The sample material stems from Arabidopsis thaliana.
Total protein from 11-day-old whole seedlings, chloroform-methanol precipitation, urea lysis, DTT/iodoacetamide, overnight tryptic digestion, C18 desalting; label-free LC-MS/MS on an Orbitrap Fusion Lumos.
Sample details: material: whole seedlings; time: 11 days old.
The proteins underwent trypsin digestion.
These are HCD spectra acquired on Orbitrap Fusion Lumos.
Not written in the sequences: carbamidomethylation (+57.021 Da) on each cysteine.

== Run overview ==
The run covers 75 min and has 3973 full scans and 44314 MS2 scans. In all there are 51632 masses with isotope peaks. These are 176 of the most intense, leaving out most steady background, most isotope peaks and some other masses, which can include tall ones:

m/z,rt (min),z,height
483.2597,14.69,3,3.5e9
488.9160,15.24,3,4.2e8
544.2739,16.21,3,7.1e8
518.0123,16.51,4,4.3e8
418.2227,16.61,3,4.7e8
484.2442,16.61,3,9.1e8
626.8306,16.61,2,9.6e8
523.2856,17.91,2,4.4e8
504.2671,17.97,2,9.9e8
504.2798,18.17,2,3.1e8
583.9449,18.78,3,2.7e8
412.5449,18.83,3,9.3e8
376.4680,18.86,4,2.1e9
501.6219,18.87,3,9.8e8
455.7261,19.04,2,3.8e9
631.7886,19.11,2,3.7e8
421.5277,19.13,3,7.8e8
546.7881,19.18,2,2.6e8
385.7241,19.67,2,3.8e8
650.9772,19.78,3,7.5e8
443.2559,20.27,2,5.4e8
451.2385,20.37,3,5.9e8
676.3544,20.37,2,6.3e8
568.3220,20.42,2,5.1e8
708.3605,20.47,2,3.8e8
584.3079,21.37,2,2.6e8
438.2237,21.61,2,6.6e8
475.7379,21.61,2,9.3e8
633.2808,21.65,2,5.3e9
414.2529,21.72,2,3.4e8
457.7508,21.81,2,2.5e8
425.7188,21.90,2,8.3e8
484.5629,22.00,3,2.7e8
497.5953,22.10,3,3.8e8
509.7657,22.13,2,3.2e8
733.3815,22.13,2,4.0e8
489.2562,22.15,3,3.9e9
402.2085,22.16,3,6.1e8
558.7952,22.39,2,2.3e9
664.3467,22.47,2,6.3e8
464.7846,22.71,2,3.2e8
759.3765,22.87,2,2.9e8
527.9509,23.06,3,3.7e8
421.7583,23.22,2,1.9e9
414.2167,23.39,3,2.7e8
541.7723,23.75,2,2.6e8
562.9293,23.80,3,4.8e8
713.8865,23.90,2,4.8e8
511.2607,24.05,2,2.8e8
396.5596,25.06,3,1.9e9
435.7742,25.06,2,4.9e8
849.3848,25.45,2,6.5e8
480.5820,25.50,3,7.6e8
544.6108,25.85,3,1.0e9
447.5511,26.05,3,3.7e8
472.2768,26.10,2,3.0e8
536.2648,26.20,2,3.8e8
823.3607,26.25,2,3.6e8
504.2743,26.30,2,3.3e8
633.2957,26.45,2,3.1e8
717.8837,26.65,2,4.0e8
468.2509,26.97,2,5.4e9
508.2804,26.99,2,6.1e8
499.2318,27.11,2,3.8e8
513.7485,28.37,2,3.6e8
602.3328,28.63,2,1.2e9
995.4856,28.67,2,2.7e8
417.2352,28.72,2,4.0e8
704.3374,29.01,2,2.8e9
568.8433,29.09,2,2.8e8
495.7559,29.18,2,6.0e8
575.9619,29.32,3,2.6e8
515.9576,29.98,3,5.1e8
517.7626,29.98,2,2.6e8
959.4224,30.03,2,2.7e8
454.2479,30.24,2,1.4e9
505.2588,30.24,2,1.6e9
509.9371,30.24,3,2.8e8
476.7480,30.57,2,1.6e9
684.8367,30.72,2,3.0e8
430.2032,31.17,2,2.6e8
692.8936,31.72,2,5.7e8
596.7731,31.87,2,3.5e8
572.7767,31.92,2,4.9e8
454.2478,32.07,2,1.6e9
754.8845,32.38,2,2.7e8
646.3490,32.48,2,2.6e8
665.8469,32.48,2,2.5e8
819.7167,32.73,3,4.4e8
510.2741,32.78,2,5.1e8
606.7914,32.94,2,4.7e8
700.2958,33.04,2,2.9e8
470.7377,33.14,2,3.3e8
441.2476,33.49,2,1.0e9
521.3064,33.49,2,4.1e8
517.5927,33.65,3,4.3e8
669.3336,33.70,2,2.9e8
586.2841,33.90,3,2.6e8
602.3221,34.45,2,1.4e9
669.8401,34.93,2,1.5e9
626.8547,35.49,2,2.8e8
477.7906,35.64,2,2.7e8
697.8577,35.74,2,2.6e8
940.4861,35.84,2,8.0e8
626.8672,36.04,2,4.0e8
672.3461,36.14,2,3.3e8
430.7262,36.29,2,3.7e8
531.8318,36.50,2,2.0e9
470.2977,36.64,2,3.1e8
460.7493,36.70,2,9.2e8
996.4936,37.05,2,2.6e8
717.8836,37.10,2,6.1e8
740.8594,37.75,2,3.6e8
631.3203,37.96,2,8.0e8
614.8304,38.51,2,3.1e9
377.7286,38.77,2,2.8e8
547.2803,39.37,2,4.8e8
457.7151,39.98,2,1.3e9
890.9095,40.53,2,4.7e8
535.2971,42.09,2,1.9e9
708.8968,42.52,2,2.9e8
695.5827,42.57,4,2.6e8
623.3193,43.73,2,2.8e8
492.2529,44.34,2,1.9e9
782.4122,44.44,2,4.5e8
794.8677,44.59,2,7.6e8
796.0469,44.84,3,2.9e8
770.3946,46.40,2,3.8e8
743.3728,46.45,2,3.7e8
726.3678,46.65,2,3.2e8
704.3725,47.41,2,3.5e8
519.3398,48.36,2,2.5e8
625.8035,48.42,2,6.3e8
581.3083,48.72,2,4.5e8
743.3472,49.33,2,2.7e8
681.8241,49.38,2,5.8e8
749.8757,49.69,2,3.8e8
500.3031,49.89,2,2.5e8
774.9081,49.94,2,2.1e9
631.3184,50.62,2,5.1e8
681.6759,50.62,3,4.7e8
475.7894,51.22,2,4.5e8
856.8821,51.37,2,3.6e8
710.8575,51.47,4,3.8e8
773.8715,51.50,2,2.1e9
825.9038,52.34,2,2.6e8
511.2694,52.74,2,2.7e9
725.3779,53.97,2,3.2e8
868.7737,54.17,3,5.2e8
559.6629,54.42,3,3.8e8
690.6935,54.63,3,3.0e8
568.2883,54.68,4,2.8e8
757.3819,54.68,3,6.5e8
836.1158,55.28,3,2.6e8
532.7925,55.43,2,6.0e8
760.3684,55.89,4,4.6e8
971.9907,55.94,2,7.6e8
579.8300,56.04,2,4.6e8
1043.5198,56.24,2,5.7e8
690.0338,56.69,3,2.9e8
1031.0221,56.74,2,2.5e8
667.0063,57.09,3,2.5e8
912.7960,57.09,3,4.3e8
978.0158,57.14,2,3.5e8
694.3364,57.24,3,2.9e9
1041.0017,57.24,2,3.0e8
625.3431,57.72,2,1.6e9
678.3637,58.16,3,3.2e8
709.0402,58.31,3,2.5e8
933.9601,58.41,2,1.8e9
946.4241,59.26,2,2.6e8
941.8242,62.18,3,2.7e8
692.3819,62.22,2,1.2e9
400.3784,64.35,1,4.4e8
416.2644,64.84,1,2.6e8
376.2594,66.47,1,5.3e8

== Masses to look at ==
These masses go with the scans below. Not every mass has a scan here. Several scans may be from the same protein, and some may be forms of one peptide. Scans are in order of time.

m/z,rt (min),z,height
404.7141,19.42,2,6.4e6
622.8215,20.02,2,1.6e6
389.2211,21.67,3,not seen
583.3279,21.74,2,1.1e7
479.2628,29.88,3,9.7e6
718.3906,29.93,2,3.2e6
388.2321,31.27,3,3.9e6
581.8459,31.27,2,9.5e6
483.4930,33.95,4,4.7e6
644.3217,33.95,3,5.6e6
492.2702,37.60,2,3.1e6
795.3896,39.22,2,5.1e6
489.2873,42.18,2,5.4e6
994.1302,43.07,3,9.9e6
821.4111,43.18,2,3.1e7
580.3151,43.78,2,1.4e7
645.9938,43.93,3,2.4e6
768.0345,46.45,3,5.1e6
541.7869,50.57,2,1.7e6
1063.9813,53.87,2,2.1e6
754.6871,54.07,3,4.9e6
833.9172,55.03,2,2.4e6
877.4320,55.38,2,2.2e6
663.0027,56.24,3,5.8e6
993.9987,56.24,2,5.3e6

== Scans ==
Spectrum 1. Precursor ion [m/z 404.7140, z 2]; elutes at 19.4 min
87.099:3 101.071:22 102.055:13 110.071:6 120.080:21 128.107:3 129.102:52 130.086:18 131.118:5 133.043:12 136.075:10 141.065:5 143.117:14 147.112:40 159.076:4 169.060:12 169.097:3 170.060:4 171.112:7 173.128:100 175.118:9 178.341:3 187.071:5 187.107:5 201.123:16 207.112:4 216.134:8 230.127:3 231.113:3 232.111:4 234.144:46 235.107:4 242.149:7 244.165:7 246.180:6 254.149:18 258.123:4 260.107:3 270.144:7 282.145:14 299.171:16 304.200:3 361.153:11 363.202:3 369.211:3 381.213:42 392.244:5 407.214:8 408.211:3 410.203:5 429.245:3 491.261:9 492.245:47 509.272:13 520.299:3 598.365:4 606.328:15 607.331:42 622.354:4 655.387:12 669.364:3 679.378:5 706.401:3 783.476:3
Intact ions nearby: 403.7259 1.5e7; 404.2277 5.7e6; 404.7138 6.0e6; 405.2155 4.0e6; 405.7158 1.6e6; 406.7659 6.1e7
Match: EGLQFSK (secure)
Protein: Protein MET1, chloroplastic (MET1, Q94BS2)
Explained peaks:
m/z 101.071: Imm-Q
m/z 102.055: a1
m/z 120.080: Imm-F
m/z 129.102: y1-H2O
m/z 130.086: y1-NH3
m/z 147.112: y1
m/z 159.076: a2
m/z 169.060: b2-H2O
m/z 187.071: b2
m/z 216.134: y2-H2O
m/z 234.144: y2
m/z 282.145: b3-H2O
m/z 299.171: int(GLQ)
m/z 363.202: y3-H2O
m/z 381.213: y3
m/z 410.203: b4-H2O
m/z 491.261: y4-H2O
m/z 492.245: y4-NH3
m/z 509.272: y4
m/z 622.354: y5
m/z 679.378: y6

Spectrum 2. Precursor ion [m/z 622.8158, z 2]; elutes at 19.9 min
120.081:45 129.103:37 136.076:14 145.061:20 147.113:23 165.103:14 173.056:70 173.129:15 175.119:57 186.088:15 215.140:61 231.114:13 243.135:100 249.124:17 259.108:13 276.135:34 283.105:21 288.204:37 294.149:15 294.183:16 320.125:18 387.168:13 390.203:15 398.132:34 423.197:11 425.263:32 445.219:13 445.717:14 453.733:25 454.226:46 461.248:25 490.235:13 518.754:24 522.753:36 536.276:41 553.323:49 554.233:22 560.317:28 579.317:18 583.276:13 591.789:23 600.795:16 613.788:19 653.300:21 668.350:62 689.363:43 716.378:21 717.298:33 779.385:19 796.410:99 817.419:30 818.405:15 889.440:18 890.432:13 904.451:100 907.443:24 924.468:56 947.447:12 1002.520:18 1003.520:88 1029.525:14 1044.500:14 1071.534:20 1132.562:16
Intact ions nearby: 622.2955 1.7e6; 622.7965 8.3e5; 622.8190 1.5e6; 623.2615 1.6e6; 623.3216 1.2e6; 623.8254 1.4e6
Match: ANETIHGVEFK (uncertain); else SIPEDQDTAIR (outside chance)
The fragments do not clearly separate these candidates.
Protein: Phosphoserine aminotransferase 1, chloroplastic (PSAT1, Q96255) (or a close relative), if the peptide is right
Explained peaks (first sequence):
m/z 120.081: Imm-F
m/z 129.103: y1-H2O
m/z 147.113: y1
m/z 186.088: b2
m/z 294.183: y2
m/z 579.317: y5
m/z 716.378: y6

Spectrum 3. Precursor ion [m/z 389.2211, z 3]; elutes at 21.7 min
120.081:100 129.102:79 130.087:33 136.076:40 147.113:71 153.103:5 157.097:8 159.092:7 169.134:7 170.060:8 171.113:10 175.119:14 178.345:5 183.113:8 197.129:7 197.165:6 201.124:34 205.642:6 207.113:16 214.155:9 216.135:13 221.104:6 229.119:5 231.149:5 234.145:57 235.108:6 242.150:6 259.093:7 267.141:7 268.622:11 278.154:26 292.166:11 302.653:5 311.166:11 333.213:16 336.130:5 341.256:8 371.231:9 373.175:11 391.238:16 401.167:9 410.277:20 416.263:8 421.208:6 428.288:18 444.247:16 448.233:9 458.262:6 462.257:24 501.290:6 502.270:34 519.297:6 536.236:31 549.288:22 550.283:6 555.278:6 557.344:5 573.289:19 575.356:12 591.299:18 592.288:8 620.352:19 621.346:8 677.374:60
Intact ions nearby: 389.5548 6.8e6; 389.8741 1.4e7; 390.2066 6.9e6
Match: KVLSFEEVSK (secure)
Protein: Cytochrome b5 isoform E (CYTB5-E, Q42342)
Explained peaks:
m/z 120.081: Imm-F
m/z 129.102: y1-H2O
m/z 130.087: y1-NH3
m/z 147.113: y1
m/z 205.642: b4-H2O++
m/z 216.135: y2-H2O
m/z 234.145: y2
m/z 333.213: y3
m/z 341.256: b3
m/z 410.277: b4-H2O
m/z 428.288: b4
m/z 444.247: y4-H2O
m/z 462.257: y4
m/z 557.344: b5-H2O
m/z 573.289: y5-H2O
m/z 575.356: b5
m/z 591.299: y5
Likely interfering peptide: YKEDIQLMK [z=3] - y2 278.154, b2 292.166, y3 391.238, b3 421.208, y4 519.297, b4 536.236

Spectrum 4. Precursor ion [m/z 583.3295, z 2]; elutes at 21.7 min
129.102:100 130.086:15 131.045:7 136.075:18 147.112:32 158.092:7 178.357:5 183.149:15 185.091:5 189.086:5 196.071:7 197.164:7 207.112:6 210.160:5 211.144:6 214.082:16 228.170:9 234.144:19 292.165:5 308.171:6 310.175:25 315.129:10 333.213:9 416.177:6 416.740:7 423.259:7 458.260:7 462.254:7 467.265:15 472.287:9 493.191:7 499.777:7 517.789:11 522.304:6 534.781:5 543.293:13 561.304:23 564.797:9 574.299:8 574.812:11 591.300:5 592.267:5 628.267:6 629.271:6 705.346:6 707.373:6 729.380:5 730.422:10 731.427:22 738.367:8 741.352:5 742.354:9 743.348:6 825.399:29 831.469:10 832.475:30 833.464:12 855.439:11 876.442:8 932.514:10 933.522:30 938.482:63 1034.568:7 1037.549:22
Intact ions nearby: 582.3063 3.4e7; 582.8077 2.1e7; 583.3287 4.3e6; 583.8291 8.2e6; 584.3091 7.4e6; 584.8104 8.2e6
Same neutral mass as scan 3, in a different charge state and at about the same time. Recurring here: that scan's y1, y2, y3, y4 and y5.
Match: KVLSFEEVSK (secure)
Protein: Cytochrome b5 isoform E (CYTB5-E, Q42342)
Explained peaks:
m/z 129.102: y1-H2O
m/z 130.086: y1-NH3
m/z 147.112: y1
m/z 210.160: b2-H2O
m/z 211.144: b2-NH3
m/z 228.170: b2
m/z 234.144: y2
m/z 333.213: y3
m/z 462.254: y4
m/z 493.191: int(SFEE)
m/z 574.812: parent-NH3++
m/z 591.300: y5
m/z 738.367: y6
m/z 825.399: y7
m/z 932.514: b8
m/z 938.482: y8
m/z 1037.549: y9

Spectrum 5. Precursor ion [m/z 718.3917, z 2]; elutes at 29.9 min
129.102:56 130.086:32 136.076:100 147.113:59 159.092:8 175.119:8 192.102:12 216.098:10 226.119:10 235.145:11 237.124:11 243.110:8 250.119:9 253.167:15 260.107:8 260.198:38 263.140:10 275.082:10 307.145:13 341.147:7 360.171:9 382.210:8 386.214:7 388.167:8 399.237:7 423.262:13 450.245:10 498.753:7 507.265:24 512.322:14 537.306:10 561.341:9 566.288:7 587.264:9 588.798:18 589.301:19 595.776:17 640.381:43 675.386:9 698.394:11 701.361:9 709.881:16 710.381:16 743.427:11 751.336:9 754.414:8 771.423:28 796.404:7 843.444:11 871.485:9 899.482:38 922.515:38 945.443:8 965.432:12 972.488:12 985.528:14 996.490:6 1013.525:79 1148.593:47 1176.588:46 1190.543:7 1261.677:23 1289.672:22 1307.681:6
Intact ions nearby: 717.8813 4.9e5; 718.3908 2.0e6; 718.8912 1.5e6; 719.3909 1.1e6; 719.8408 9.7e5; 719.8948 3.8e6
Match: LREIQMQNYLK (secure)
Protein: Protein MET1, chloroplastic (MET1, Q94BS2)
Explained peaks:
m/z 129.102: y1-H2O
m/z 130.086: y1-NH3
m/z 136.076: Imm-Y
m/z 147.113: y1
m/z 243.110: int(QN)
m/z 253.167: b2-NH3
m/z 260.107: int(QM)
m/z 260.198: y2
m/z 382.210: b3-NH3
m/z 386.214: b6++
m/z 388.167: int(QMQ)
m/z 399.237: b3
m/z 423.262: y3
m/z 450.245: b7++
m/z 498.753: b8-NH3++
m/z 507.265: b8++
m/z 512.322: b4
m/z 537.306: y4
m/z 588.798: b9++
m/z 589.301: b9++ isotope
m/z 640.381: b5
m/z 709.881: parent-NH3++
m/z 710.381: parent-NH3++ isotope
m/z 743.427: a6
m/z 771.423: b6
m/z 796.404: y6
m/z 871.485: a7
m/z 899.482: b7
m/z 985.528: a8
m/z 996.490: b8-NH3
m/z 1013.525: b8
m/z 1148.593: a9
m/z 1176.588: b9
m/z 1261.677: a10
m/z 1289.672: b10

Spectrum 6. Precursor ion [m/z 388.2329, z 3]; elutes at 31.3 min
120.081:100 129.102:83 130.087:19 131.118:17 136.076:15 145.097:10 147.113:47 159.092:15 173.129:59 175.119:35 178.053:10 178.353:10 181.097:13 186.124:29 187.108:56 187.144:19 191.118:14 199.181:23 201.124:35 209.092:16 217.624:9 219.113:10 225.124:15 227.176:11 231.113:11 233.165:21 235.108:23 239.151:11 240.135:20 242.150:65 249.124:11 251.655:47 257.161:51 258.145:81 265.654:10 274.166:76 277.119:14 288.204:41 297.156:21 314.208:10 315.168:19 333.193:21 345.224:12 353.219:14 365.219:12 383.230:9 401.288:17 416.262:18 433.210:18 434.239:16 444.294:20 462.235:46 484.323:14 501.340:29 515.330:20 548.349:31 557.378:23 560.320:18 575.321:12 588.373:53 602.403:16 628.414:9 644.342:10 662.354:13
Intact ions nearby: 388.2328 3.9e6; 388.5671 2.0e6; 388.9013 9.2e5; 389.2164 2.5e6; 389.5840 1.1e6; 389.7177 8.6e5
Match: GKEFLSIIQK (secure)
Protein: Phosphoserine aminotransferase 1, chloroplastic (PSAT1, Q96255) (or a close relative)
Explained peaks:
m/z 120.081: Imm-F
m/z 129.102: y1-H2O
m/z 130.087: y1-NH3
m/z 147.113: y1
m/z 186.124: b2
m/z 257.161: y2-H2O
m/z 258.145: y2-NH3
m/z 297.156: b3-H2O
m/z 314.208: int(LSI)
m/z 315.168: b3
m/z 434.239: a4
m/z 462.235: b4
m/z 501.340: y4
m/z 575.321: b5
m/z 588.373: y5
m/z 644.342: b6-H2O
m/z 662.354: b6
Likely interfering peptide: FAIVVAR [z=2] - y1 175.119, b2 219.113, y3 345.224, y4 444.294, y5 557.378, y6 628.414

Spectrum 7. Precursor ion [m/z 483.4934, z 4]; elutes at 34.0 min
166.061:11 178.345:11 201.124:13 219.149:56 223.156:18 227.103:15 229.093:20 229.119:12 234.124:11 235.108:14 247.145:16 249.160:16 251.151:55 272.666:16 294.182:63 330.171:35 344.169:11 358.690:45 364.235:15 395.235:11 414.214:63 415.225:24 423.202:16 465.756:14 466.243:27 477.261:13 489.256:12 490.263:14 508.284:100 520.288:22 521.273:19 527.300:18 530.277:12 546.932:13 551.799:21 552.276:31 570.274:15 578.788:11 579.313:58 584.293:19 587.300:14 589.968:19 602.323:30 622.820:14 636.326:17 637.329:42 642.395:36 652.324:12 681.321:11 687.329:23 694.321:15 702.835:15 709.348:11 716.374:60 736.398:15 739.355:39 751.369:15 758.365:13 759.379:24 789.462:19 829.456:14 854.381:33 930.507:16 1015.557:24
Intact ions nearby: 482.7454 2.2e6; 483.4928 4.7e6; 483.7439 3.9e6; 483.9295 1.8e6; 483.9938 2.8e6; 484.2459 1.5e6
Match: YLHICANETIHGVEFK (secure)
Protein: Phosphoserine aminotransferase 1, chloroplastic (PSAT1, Q96255) (or a close relative)
Explained peaks:
m/z 223.156: int(LH-CO)
m/z 249.160: a2
m/z 251.151: int(LH)
m/z 294.182: y2
m/z 344.169: b5++
m/z 358.690: y6++
m/z 364.235: int(LHI)
m/z 414.214: b3
m/z 423.202: int(HGVE)
m/z 465.756: y8++
m/z 521.273: y9-H2O++
m/z 527.300: b4
m/z 530.277: y9++
m/z 552.276: y14+++
m/z 578.788: y10-NH3++
m/z 579.313: y5
m/z 587.300: y10++
m/z 589.968: y15+++
m/z 622.820: y11++
m/z 687.329: b5
m/z 694.321: y12-NH3++
m/z 702.835: y12++
m/z 716.374: y6
m/z 758.365: b6
m/z 759.379: y13++
m/z 829.456: y7
m/z 930.507: y8
Likely interfering peptide: IDSWFGSR [z=2] - b2 229.119, y4 466.243, y5 652.324, y6 739.355, y7 854.381

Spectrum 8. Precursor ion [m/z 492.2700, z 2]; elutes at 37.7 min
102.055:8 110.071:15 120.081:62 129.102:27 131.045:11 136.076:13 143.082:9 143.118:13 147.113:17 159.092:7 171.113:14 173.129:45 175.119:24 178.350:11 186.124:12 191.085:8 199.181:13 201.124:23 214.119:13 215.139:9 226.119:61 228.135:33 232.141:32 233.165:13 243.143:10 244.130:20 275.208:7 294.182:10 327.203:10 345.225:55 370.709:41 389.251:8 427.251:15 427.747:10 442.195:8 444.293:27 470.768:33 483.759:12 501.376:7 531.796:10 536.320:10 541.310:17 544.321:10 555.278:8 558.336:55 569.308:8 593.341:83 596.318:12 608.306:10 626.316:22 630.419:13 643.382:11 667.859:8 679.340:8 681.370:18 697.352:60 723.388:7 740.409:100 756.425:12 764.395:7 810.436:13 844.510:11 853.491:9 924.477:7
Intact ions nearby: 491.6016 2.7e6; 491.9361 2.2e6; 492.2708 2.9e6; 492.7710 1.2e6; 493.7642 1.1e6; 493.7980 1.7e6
Match: (carb)-SLFGFNKK (probable)
Protein: Protein MET1, chloroplastic (MET1, Q94BS2)
Explained peaks:
m/z 120.081: Imm-F
m/z 129.102: y1-H2O
m/z 131.045: b1
m/z 147.113: y1
m/z 226.119: b2-H2O
m/z 244.130: b2
m/z 275.208: y2
m/z 370.709: y6++
m/z 389.251: y3
m/z 427.251: y7++
m/z 483.759: parent-NH3++
m/z 536.320: y4
m/z 593.341: y5
m/z 723.388: y6-NH3
m/z 740.409: y6
m/z 853.491: y7

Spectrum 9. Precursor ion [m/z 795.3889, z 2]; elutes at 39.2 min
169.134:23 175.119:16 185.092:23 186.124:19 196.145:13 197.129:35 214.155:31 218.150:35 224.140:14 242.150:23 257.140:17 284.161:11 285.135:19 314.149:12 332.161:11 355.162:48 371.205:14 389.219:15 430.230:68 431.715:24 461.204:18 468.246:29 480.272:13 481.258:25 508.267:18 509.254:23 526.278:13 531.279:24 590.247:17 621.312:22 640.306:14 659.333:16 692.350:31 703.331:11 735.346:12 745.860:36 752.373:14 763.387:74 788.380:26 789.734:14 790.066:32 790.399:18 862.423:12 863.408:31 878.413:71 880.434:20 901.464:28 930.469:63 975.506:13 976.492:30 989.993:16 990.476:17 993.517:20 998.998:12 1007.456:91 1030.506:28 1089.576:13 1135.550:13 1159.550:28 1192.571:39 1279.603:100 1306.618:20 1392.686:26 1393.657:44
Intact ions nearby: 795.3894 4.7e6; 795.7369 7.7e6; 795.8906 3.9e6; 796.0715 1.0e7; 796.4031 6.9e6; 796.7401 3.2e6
Match: VPSFEELEQTPDAK (secure)
Protein: Phosphoserine aminotransferase 1, chloroplastic (PSAT1, Q96255)
Explained peaks:
m/z 169.134: a2
m/z 197.129: b2
m/z 218.150: y2
m/z 284.161: b3
m/z 314.149: int(PSF-H2O)
m/z 332.161: int(PSF)
m/z 430.230: y4
m/z 461.204: int(PSFE)
m/z 531.279: y5
m/z 590.247: int(PSFEE)
m/z 659.333: y6
m/z 703.331: int(PSFEEL)
m/z 745.860: y13++
m/z 788.380: y7
m/z 901.464: y8
m/z 1030.506: y9
m/z 1159.550: y10
m/z 1306.618: y11
m/z 1393.657: y12

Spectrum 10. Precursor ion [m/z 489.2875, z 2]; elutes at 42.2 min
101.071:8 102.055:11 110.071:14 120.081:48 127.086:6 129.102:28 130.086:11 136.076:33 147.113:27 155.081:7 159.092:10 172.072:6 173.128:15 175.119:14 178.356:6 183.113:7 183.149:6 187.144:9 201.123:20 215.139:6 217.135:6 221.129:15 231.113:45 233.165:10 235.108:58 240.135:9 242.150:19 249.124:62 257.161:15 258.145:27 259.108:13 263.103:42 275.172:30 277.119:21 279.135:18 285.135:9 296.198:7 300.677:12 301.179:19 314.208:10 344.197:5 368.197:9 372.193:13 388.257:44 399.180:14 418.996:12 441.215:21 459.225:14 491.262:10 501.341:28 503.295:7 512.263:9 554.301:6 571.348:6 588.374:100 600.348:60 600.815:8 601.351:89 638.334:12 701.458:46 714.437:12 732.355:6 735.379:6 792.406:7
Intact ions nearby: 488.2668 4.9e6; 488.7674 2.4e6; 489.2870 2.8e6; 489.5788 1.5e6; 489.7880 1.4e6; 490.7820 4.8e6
Against scan 6, the neutral mass is about 185.12 Da lighter. Recurring here: scan 6's y1, y4 and y5. Moved by the same mass: that scan's b4 to 277.119 (b2 here).
Match: EFLSIIQK (secure)
Protein: Phosphoserine aminotransferase 1, chloroplastic (PSAT1, Q96255) (or a close relative)
Explained peaks:
m/z 101.071: Imm-Q
m/z 102.055: a1
m/z 120.081: Imm-F
m/z 129.102: y1-H2O
m/z 130.086: y1-NH3
m/z 147.113: y1
m/z 249.124: a2
m/z 257.161: y2-H2O
m/z 258.145: y2-NH3
m/z 259.108: b2-H2O
m/z 275.172: y2
m/z 277.119: b2
m/z 296.198: int(LSI-H2O)
m/z 314.208: int(LSI)
m/z 372.193: b3-H2O
m/z 388.257: y3
m/z 459.225: b4-H2O
m/z 501.341: y4
m/z 571.348: y5-NH3
m/z 588.374: y5
m/z 701.458: y6

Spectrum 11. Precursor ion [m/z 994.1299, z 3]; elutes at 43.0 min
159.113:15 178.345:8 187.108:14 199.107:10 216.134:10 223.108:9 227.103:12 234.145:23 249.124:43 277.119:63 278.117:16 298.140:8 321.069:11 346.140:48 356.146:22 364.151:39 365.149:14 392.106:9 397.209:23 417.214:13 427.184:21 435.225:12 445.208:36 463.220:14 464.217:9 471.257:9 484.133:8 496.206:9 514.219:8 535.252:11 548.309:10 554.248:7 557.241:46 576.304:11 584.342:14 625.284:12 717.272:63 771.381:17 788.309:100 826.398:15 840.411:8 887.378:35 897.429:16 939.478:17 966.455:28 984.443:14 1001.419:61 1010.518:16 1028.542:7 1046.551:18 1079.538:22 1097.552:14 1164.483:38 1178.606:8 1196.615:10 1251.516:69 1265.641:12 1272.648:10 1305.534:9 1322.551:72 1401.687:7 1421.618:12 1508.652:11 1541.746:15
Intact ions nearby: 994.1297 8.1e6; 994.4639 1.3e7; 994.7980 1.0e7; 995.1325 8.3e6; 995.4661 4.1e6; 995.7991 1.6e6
Match: FESVLGSKPTPEEASVASYNVACCYSK (secure)
Protein: Protein MET1, chloroplastic (MET1, Q94BS2)
Explained peaks:
m/z 159.113: int(SV-CO)
m/z 187.108: int(SV)
m/z 199.107: y3++
m/z 216.134: y2-H2O
m/z 227.103: int(PE)
m/z 234.145: y2
m/z 249.124: a2
m/z 277.119: b2
m/z 321.069: int(CC)
m/z 346.140: b3-H2O
m/z 356.146: int(PEE)
m/z 364.151: b3
m/z 392.106: int(ACC)
m/z 397.209: y3
m/z 427.184: int(PEEA)
m/z 435.225: a4
m/z 445.208: b4-H2O
m/z 463.220: b4
m/z 464.217: int(SYNV)
m/z 484.133: int(CCY)
m/z 514.219: int(PEEAS)
m/z 548.309: a5
m/z 554.248: int(PTPEE)
m/z 557.241: y4
m/z 576.304: b5
m/z 625.284: int(PTPEEA)
m/z 717.272: y5
m/z 771.381: b15-H2O++
m/z 788.309: y6
m/z 887.378: y7
m/z 1001.419: y8
m/z 1028.542: b10-H2O
m/z 1046.551: b10
m/z 1164.483: y9
m/z 1251.516: y10
m/z 1272.648: b12
m/z 1305.534: y11-NH3
m/z 1322.551: y11
m/z 1401.687: b13
m/z 1421.618: y12
m/z 1508.652: y13
m/z 1541.746: b15-H2O

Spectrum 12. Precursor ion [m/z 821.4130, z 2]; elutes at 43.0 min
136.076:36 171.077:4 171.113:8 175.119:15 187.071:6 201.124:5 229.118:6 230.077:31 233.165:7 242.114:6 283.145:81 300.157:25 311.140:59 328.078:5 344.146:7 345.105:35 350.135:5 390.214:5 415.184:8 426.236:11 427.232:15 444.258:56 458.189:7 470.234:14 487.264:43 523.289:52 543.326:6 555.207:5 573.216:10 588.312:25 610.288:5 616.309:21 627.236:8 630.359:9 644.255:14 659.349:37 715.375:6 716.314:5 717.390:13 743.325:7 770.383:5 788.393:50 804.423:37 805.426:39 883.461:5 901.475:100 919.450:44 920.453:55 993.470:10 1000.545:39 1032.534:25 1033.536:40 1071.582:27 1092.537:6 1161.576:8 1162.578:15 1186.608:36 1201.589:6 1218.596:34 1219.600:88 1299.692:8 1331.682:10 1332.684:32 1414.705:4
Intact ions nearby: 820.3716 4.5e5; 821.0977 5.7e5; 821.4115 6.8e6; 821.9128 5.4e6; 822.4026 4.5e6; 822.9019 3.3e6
Match: YFIGEIDSSSVPATR (secure)
Protein: Cytochrome b5 isoform E (CYTB5-E, Q42342)
Explained peaks:
m/z 136.076: Imm-Y
m/z 175.119: y1
m/z 283.145: a2
m/z 300.157: int(IGE)
m/z 311.140: b2
m/z 415.184: int(GEID)
m/z 427.232: y4-NH3
m/z 444.258: y4
m/z 543.326: y5
m/z 610.288: b5
m/z 630.359: y6
m/z 717.390: y7
m/z 804.423: y8
m/z 919.450: y9
m/z 1032.534: y10
m/z 1161.576: y11
m/z 1218.596: y12
m/z 1331.682: y13
Likely interfering peptide: NDDLDAVLEATPQSR [z=2] - b2 230.077, b3 345.105, b4 458.189, y4 487.264, b5 573.216, y5 588.312, b6 644.255, y6 659.349, b7 743.325, y7 788.393, y8 901.475, y9 1000.545, y10 1071.582, y11 1186.608, y12 1299.692

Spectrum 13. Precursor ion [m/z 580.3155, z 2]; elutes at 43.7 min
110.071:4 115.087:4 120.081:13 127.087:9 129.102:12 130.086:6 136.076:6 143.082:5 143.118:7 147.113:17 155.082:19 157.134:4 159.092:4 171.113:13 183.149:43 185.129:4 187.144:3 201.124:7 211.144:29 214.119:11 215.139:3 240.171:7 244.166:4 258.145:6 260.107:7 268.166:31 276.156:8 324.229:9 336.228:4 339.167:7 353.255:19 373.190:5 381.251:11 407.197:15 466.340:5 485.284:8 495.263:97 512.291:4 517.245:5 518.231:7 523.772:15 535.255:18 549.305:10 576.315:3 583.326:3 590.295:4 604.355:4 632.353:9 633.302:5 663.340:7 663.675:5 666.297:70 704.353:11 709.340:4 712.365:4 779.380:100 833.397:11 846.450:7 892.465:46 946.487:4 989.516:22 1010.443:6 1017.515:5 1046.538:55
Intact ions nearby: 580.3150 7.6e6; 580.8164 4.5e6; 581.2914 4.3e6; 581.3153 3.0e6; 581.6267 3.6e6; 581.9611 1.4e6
Match: IGPLLMQMEK (secure)
Protein: Protein MET1, chloroplastic (MET1, Q94BS2)
Explained peaks:
m/z 127.087: int(GP-CO)
m/z 129.102: y1-H2O
m/z 130.086: y1-NH3
m/z 143.118: a2
m/z 147.113: y1
m/z 155.082: int(GP)
m/z 171.113: b2
m/z 183.149: int(PL-CO)
m/z 211.144: int(PL)
m/z 240.171: a3
m/z 258.145: y2-H2O
m/z 260.107: int(MQ)
m/z 268.166: b3
m/z 276.156: y2
m/z 324.229: int(PLL)
m/z 353.255: a4
m/z 373.190: int(LMQ)
m/z 381.251: b4
m/z 407.197: y3
m/z 495.263: y8++
m/z 517.245: y4-H2O
m/z 518.231: y4-NH3
m/z 523.772: y9++
m/z 535.255: y4
m/z 583.326: int(PLLMQ)
m/z 666.297: y5
m/z 779.380: y6
m/z 892.465: y7
m/z 989.516: y8
m/z 1046.538: y9
Likely interfering peptide: RTVQFVDWCPTGFK [z=3] - b4 485.284, y5 549.305, b5 632.353, y6 709.340, b7 846.450, y8 1010.443

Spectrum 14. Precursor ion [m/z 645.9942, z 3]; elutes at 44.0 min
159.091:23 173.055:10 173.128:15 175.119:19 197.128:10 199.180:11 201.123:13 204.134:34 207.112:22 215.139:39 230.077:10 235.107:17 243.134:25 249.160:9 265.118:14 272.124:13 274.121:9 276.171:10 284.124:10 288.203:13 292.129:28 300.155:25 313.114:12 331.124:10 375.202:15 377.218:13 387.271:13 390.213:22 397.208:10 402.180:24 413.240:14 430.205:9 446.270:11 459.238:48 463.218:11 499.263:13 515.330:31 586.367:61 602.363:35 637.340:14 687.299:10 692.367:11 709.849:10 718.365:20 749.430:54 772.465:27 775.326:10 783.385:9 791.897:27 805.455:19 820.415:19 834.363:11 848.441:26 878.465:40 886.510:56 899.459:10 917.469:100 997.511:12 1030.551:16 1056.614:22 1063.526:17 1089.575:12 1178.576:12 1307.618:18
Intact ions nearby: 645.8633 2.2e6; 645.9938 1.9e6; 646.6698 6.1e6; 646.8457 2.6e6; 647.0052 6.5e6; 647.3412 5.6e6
Match: DGGTYIDAILPGGSADKTGK (probable)
Protein: Protein MET1, chloroplastic (MET1, Q94BS2)
Explained peaks:
m/z 173.055: b2
m/z 204.134: y2
m/z 230.077: b3
m/z 300.155: int(IDA)
m/z 313.114: b4-H2O
m/z 331.124: b4
m/z 413.240: int(IDAI)
m/z 459.238: y10++
m/z 463.218: int(YIDA)
m/z 775.326: b8-H2O
m/z 820.415: y9
m/z 899.459: y10-H2O
m/z 917.469: y10
m/z 1030.551: y11
Likely interfering peptide: ELIFKEDGQEYAQVLR [z=3] - y1 175.119, b2 243.134, y2 288.203, y3 387.271, y4 515.330, y5 586.367, y6 749.430, y10 1178.576, y11 1307.618

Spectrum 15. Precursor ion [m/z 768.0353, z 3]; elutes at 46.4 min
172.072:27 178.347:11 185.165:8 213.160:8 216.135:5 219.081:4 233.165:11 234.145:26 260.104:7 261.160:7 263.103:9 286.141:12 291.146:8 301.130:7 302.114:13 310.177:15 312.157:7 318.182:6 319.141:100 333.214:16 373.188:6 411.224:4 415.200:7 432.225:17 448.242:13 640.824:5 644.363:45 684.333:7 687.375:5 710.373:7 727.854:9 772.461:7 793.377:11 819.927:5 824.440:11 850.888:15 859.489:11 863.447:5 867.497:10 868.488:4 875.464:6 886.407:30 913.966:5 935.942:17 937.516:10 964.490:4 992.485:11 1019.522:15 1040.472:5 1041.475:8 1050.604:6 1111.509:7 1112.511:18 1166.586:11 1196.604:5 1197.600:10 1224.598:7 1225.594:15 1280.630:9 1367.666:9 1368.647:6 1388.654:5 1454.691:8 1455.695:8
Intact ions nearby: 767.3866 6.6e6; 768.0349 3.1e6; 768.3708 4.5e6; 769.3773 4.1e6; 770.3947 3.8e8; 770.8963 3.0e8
Match: NGFLVADMSSNFCSKPVDVSK (secure)
Protein: Phosphoserine aminotransferase 1, chloroplastic (PSAT1, Q96255)
Explained peaks:
m/z 172.072: b2
m/z 185.165: int(LV-CO)
m/z 213.160: int(LV)
m/z 216.135: y2-H2O
m/z 219.081: int(MS)
m/z 233.165: int(FL-CO)
m/z 234.145: y2
m/z 261.160: int(FL)
m/z 286.141: int(VAD)
m/z 291.146: a3
m/z 301.130: b3-H2O
m/z 302.114: b3-NH3
m/z 312.157: int(PVD)
m/z 318.182: int(GFL)
m/z 319.141: b3
m/z 333.214: y3
m/z 411.224: int(PVDV)
m/z 415.200: b4-NH3
m/z 432.225: b4
m/z 448.242: y4
m/z 640.824: y11++
m/z 644.363: y6
m/z 684.333: y12++
m/z 727.854: y13++
m/z 772.461: y7
m/z 793.377: y14++
m/z 850.888: y15++
m/z 859.489: y8
m/z 886.407: y16++
m/z 935.942: y17++
m/z 992.485: y18++
m/z 1019.522: y9
m/z 1166.586: y10
m/z 1280.630: y11
m/z 1367.666: y12
m/z 1454.691: y13
m/z 1455.695: y13 isotope

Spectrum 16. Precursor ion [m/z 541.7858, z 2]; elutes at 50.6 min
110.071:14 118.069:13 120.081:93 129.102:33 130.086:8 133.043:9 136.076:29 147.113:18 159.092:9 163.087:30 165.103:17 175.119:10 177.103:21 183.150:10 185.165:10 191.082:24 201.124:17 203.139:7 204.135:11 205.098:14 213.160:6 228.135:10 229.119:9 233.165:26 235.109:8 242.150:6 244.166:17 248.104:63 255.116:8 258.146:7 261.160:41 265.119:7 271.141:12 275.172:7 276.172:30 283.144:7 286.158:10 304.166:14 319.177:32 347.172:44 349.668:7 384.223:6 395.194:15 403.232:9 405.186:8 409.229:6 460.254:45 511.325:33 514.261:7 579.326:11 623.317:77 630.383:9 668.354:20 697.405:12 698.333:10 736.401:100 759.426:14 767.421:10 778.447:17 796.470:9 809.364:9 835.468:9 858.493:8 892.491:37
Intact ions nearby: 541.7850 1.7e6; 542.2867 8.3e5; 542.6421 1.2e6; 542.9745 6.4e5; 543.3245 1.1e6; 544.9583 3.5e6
Match: (carb)-FGVIYGGAQK (probable)
Protein: Phosphoserine aminotransferase 1, chloroplastic (PSAT1, Q96255)
Explained peaks:
m/z 120.081: Imm-F
m/z 129.102: y1-H2O
m/z 130.086: y1-NH3
m/z 136.076: Imm-Y
m/z 147.113: y1
m/z 163.087: a1
m/z 185.165: int(VI-CO)
m/z 191.082: b1
m/z 213.160: int(VI)
m/z 248.104: b2
m/z 258.146: y2-NH3
m/z 275.172: y2
m/z 319.177: a3
m/z 347.172: b3
m/z 403.232: y4
m/z 460.254: b4
m/z 623.317: b5
m/z 736.401: y7
m/z 835.468: y8
m/z 892.491: y9

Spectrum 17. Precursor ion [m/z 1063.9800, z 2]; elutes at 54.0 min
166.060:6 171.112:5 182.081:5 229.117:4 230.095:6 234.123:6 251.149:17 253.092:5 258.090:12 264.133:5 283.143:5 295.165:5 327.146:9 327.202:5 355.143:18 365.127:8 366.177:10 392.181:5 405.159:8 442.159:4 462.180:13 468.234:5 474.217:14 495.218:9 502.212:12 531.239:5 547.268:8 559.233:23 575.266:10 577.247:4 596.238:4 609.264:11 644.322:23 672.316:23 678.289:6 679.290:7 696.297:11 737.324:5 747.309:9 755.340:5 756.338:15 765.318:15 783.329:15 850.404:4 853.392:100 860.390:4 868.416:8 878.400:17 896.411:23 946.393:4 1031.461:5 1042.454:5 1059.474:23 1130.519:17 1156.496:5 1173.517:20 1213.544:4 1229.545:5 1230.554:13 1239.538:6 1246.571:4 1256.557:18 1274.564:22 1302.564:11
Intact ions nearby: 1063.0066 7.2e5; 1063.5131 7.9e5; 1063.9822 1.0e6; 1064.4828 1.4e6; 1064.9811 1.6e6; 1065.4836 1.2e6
Match: IHDENSSLYNTPPCFGIY (secure)
Protein: Phosphoserine aminotransferase 1, chloroplastic (PSAT1, Q96255) (or a close relative)
Explained peaks:
m/z 171.112: int(GI)
m/z 182.081: y1
m/z 230.095: int(PC-CO)
m/z 251.149: b2
m/z 253.092: int(HD)
m/z 258.090: int(PC)
m/z 295.165: y2
m/z 355.143: int(PPC)
m/z 365.127: int(CFG)
m/z 366.177: b3
m/z 405.159: int(PCF)
m/z 462.180: int(PCFG)
m/z 495.218: b4
m/z 502.212: int(PPCF)
m/z 559.233: int(PPCFG)
m/z 575.266: int(PCFGI)
m/z 609.264: b5
m/z 672.316: int(PPCFGI)
m/z 678.289: b6-H2O
m/z 696.297: b6
m/z 756.338: y6
m/z 765.318: b7-H2O
m/z 783.329: b7
m/z 853.392: y7
m/z 868.416: a8
m/z 878.400: b8-H2O
m/z 896.411: b8
m/z 1042.454: b9-NH3
m/z 1059.474: b9
m/z 1156.496: b10-NH3
m/z 1173.517: b10
m/z 1213.544: y10-H2O
m/z 1246.571: a11
m/z 1256.557: b11-H2O
m/z 1274.564: b11

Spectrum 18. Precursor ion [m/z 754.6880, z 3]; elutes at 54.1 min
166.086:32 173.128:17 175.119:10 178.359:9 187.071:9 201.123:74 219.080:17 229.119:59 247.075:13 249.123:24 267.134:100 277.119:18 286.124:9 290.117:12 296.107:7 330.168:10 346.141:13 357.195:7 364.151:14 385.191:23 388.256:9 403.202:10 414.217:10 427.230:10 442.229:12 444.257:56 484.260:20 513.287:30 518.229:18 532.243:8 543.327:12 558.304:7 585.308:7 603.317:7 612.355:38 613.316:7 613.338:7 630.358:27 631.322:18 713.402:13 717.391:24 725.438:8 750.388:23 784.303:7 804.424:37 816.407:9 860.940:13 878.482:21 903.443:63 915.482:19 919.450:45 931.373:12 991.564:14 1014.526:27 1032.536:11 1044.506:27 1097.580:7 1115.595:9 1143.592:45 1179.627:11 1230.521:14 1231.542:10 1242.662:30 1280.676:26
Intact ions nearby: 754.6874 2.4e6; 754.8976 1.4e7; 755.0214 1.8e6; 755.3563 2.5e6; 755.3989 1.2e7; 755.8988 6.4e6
Relative to scan 12, this peptide measures about 620.23 Da heavier. Recurring here: scan 12's y1, y4, y5, y6, y7, y8, y9 and y10. Moved by the same mass: scan 12's b2 to 931.373 (b7 here), b5 to 1230.521 (b10 here).
Match: DMMDKYFIGEIDSSSVPATR (secure)
Protein: Cytochrome b5 isoform E (CYTB5-E, Q42342)
Explained peaks:
m/z 175.119: y1
m/z 219.080: a2
m/z 247.075: b2
m/z 427.230: y4-NH3
m/z 444.257: y4
m/z 543.327: y5
m/z 613.338: y6-NH3
m/z 630.358: y6
m/z 717.391: y7
m/z 784.303: b6
m/z 804.424: y8
m/z 919.450: y9
m/z 931.373: b7
m/z 1014.526: y10-H2O
m/z 1032.536: y10
m/z 1230.521: b10

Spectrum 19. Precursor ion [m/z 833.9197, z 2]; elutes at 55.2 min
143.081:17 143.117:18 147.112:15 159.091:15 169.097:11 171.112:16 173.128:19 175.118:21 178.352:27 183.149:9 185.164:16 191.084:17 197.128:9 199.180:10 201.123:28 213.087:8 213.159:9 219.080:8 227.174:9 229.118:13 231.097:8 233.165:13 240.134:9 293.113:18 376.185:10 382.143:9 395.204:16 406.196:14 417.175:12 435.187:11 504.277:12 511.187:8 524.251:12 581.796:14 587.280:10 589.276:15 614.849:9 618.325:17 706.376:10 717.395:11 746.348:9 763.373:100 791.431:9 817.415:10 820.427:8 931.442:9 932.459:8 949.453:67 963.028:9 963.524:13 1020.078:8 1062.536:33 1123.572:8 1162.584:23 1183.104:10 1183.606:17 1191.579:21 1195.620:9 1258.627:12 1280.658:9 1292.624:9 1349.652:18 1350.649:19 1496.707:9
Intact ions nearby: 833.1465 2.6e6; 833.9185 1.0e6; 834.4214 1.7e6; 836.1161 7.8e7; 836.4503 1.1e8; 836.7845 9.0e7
Match: AVFGTEIWPAAEYGR (secure)
Protein: Protein MET1, chloroplastic (MET1, Q94BS2)
Explained peaks:
m/z 143.117: a2
m/z 159.091: Imm-W
m/z 171.112: b2
m/z 175.118: y1
m/z 240.134: int(PAA)
m/z 395.204: y3
m/z 435.187: int(FGTE)
m/z 524.251: y4
m/z 587.280: b6-H2O
m/z 746.348: y7-NH3
m/z 763.373: y7
m/z 931.442: y8-H2O
m/z 949.453: y8
m/z 1062.536: y9
m/z 1191.579: y10
m/z 1292.624: y11
m/z 1349.652: y12
m/z 1350.649: y12 isotope
m/z 1496.707: y13

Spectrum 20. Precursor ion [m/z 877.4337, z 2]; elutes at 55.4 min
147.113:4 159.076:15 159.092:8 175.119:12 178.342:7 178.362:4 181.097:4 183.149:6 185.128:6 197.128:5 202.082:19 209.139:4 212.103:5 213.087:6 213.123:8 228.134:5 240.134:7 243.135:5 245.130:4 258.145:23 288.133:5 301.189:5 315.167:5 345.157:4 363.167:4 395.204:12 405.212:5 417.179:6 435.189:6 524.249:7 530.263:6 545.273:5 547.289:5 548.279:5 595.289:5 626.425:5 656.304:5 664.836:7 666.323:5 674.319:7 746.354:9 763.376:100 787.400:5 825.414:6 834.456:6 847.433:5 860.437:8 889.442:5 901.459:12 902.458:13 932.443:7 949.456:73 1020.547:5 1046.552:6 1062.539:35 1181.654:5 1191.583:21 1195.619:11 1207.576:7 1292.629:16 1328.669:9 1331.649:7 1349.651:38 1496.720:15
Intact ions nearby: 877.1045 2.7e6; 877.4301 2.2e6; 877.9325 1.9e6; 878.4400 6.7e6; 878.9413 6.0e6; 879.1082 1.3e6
Against scan 19, this peptide measures about 87.03 Da heavier. The peaks in common include that scan's y4, y7, y8, y9, y10, y11, y12 and y13. Moved by the same mass: that scan's b2 to 258.145 (b3 here).
Match: SAVFGTEIWPAAEYGR (secure)
Protein: Protein MET1, chloroplastic (MET1, Q94BS2)
Explained peaks:
m/z 159.076: b2
m/z 159.092: Imm-W
m/z 175.119: y1
m/z 240.134: b3-H2O
m/z 243.135: int(EI)
m/z 258.145: b3
m/z 395.204: y3
m/z 405.212: b4
m/z 435.189: int(FGTE)
m/z 524.249: y4
m/z 530.263: int(TEIW)
m/z 545.273: b6-H2O
m/z 595.289: y5
m/z 666.323: y6
m/z 674.319: b7-H2O
m/z 746.354: y7-NH3
m/z 763.376: y7
m/z 787.400: b8-H2O
m/z 949.456: y8
m/z 1062.539: y9
m/z 1191.583: y10
m/z 1292.629: y11
m/z 1331.649: y12-H2O
m/z 1349.651: y12
m/z 1496.720: y13

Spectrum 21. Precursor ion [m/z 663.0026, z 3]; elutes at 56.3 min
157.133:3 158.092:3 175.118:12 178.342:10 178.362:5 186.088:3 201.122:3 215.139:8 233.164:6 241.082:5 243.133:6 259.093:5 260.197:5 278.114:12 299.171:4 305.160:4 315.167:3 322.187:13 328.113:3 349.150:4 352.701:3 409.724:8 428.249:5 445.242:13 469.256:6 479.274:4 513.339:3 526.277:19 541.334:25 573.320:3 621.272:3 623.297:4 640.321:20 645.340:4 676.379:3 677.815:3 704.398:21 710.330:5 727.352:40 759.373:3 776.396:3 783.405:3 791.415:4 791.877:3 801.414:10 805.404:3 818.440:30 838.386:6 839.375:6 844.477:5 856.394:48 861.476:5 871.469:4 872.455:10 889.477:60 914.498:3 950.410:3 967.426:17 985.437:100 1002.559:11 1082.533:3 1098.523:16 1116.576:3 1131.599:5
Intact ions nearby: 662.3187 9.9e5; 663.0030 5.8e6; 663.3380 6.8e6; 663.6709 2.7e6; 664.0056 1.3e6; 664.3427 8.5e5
Match: KADLLYNAIEESNGFFR (secure)
Protein: Phosphoserine aminotransferase 1, chloroplastic (PSAT1, Q96255)
Explained peaks:
m/z 158.092: y1-NH3
m/z 175.118: y1
m/z 186.088: int(NA)
m/z 215.139: int(IE-CO)
m/z 241.082: int(EE-H2O)
m/z 243.133: int(IE)
m/z 259.093: int(EE)
m/z 278.114: int(YN)
m/z 299.171: int(NAI)
m/z 305.160: y2-NH3
m/z 315.167: b3
m/z 322.187: y2
m/z 349.150: int(YNA)
m/z 352.701: b6++
m/z 409.724: b7++
m/z 428.249: b4
m/z 445.242: b8++
m/z 469.256: y3
m/z 513.339: a5
m/z 526.277: y4
m/z 541.334: b5
m/z 623.297: y5-NH3
m/z 640.321: y5
m/z 704.398: b6
m/z 710.330: y6-NH3
m/z 727.352: y6
m/z 801.414: b7-NH3
m/z 818.440: b7
m/z 838.386: y7-H2O
m/z 839.375: y7-NH3
m/z 856.394: y7
m/z 871.469: b8-H2O
m/z 872.455: b8-NH3
m/z 889.477: b8
m/z 967.426: y8-H2O
m/z 985.437: y8
m/z 1002.559: b9
m/z 1098.523: y9
m/z 1131.599: b10

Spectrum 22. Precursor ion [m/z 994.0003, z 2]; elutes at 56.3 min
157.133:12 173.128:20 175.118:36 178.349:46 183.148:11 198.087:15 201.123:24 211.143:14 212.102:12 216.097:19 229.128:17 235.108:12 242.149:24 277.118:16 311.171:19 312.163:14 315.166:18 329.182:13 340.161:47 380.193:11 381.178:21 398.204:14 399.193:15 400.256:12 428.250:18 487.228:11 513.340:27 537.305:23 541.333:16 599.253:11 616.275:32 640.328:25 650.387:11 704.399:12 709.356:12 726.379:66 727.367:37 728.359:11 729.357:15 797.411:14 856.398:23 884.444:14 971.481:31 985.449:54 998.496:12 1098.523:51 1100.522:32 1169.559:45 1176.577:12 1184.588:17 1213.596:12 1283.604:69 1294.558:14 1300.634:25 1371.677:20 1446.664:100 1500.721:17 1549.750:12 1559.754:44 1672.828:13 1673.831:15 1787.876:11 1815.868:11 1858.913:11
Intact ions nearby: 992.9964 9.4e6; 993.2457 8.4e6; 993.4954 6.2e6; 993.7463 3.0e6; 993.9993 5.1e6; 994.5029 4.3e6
The same neutral mass as scan 21, in a different charge state and at about the same time. The peaks in common include that scan's b4, b5, b6, y1, y5, y7, y8 and y9.
Match: KADLLYNAIEESNGFFR (secure)
Protein: Phosphoserine aminotransferase 1, chloroplastic (PSAT1, Q96255)
Explained peaks:
m/z 175.118: y1
m/z 315.166: b3
m/z 400.256: a4
m/z 428.250: b4
m/z 513.340: a5
m/z 541.333: b5
m/z 640.328: y5
m/z 704.399: b6
m/z 856.398: y7
m/z 985.449: y8
m/z 1098.523: y9
m/z 1169.559: y10
m/z 1283.604: y11
m/z 1446.664: y12
m/z 1500.721: b14-H2O
m/z 1559.754: y13
m/z 1672.828: y14
m/z 1673.831: y14 isotope
m/z 1787.876: y15
m/z 1858.913: y16

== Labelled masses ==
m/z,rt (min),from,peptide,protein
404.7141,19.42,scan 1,EGLQFSK,MET1
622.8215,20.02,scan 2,ANETIHGVEFK (only a guess),"PSAT1 (or a close relative), if the peptide is right"
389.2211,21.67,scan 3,KVLSFEEVSK,CYTB5-E
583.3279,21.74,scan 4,KVLSFEEVSK,CYTB5-E
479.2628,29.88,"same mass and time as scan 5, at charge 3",LREIQMQNYLK,MET1
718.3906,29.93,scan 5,LREIQMQNYLK,MET1
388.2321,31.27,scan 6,GKEFLSIIQK,PSAT1 (or a close relative)
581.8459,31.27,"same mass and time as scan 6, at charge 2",GKEFLSIIQK,PSAT1 (or a close relative)
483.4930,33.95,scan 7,YLHICANETIHGVEFK,PSAT1 (or a close relative)
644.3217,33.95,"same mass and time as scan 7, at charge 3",YLHICANETIHGVEFK,PSAT1 (or a close relative)
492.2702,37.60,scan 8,(carb)-SLFGFNKK,MET1
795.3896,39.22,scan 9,VPSFEELEQTPDAK,PSAT1
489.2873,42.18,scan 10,EFLSIIQK,PSAT1 (or a close relative)
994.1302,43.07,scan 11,FESVLGSKPTPEEASVASYNVACCYSK,MET1
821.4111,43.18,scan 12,YFIGEIDSSSVPATR,CYTB5-E
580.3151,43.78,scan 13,IGPLLMQMEK,MET1
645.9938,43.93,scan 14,DGGTYIDAILPGGSADKTGK,MET1
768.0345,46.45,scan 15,NGFLVADMSSNFCSKPVDVSK,PSAT1
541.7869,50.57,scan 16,(carb)-FGVIYGGAQK,PSAT1
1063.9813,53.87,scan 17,IHDENSSLYNTPPCFGIY,PSAT1 (or a close relative)
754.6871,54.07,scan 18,DMMDKYFIGEIDSSSVPATR,CYTB5-E
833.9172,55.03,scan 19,AVFGTEIWPAAEYGR,MET1
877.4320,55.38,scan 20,SAVFGTEIWPAAEYGR,MET1
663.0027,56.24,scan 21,KADLLYNAIEESNGFFR,PSAT1
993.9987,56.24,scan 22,KADLLYNAIEESNGFFR,PSAT1

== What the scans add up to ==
- Scans 1, 5, 8, 11, 13, 14, 19 and 20: 8 peptides of Protein MET1, chloroplastic (MET1, Q94BS2). These scans cover residues 106-125, 136-151, 160-169, 199-209, 223-229, 240-266 and 328-335 of its 335 residues.
- Scans 3, 4, 12 and 18: 3 peptides of Cytochrome b5 isoform E (CYTB5-E, Q42342). These scans cover residues 6-15 and 70-89 of its 134 residues.
- Scans 6, 7, 9, 10, 15, 16, 17, 21 and 22: 8 peptides of Phosphoserine aminotransferase 1, chloroplastic (PSAT1, Q96255). These scans cover residues 112-121, 199-228, 235-265, 297-314 and 339-355 of its 430 residues. 4 of the peptides could also come from a close relative. Scan 2 may belong here too.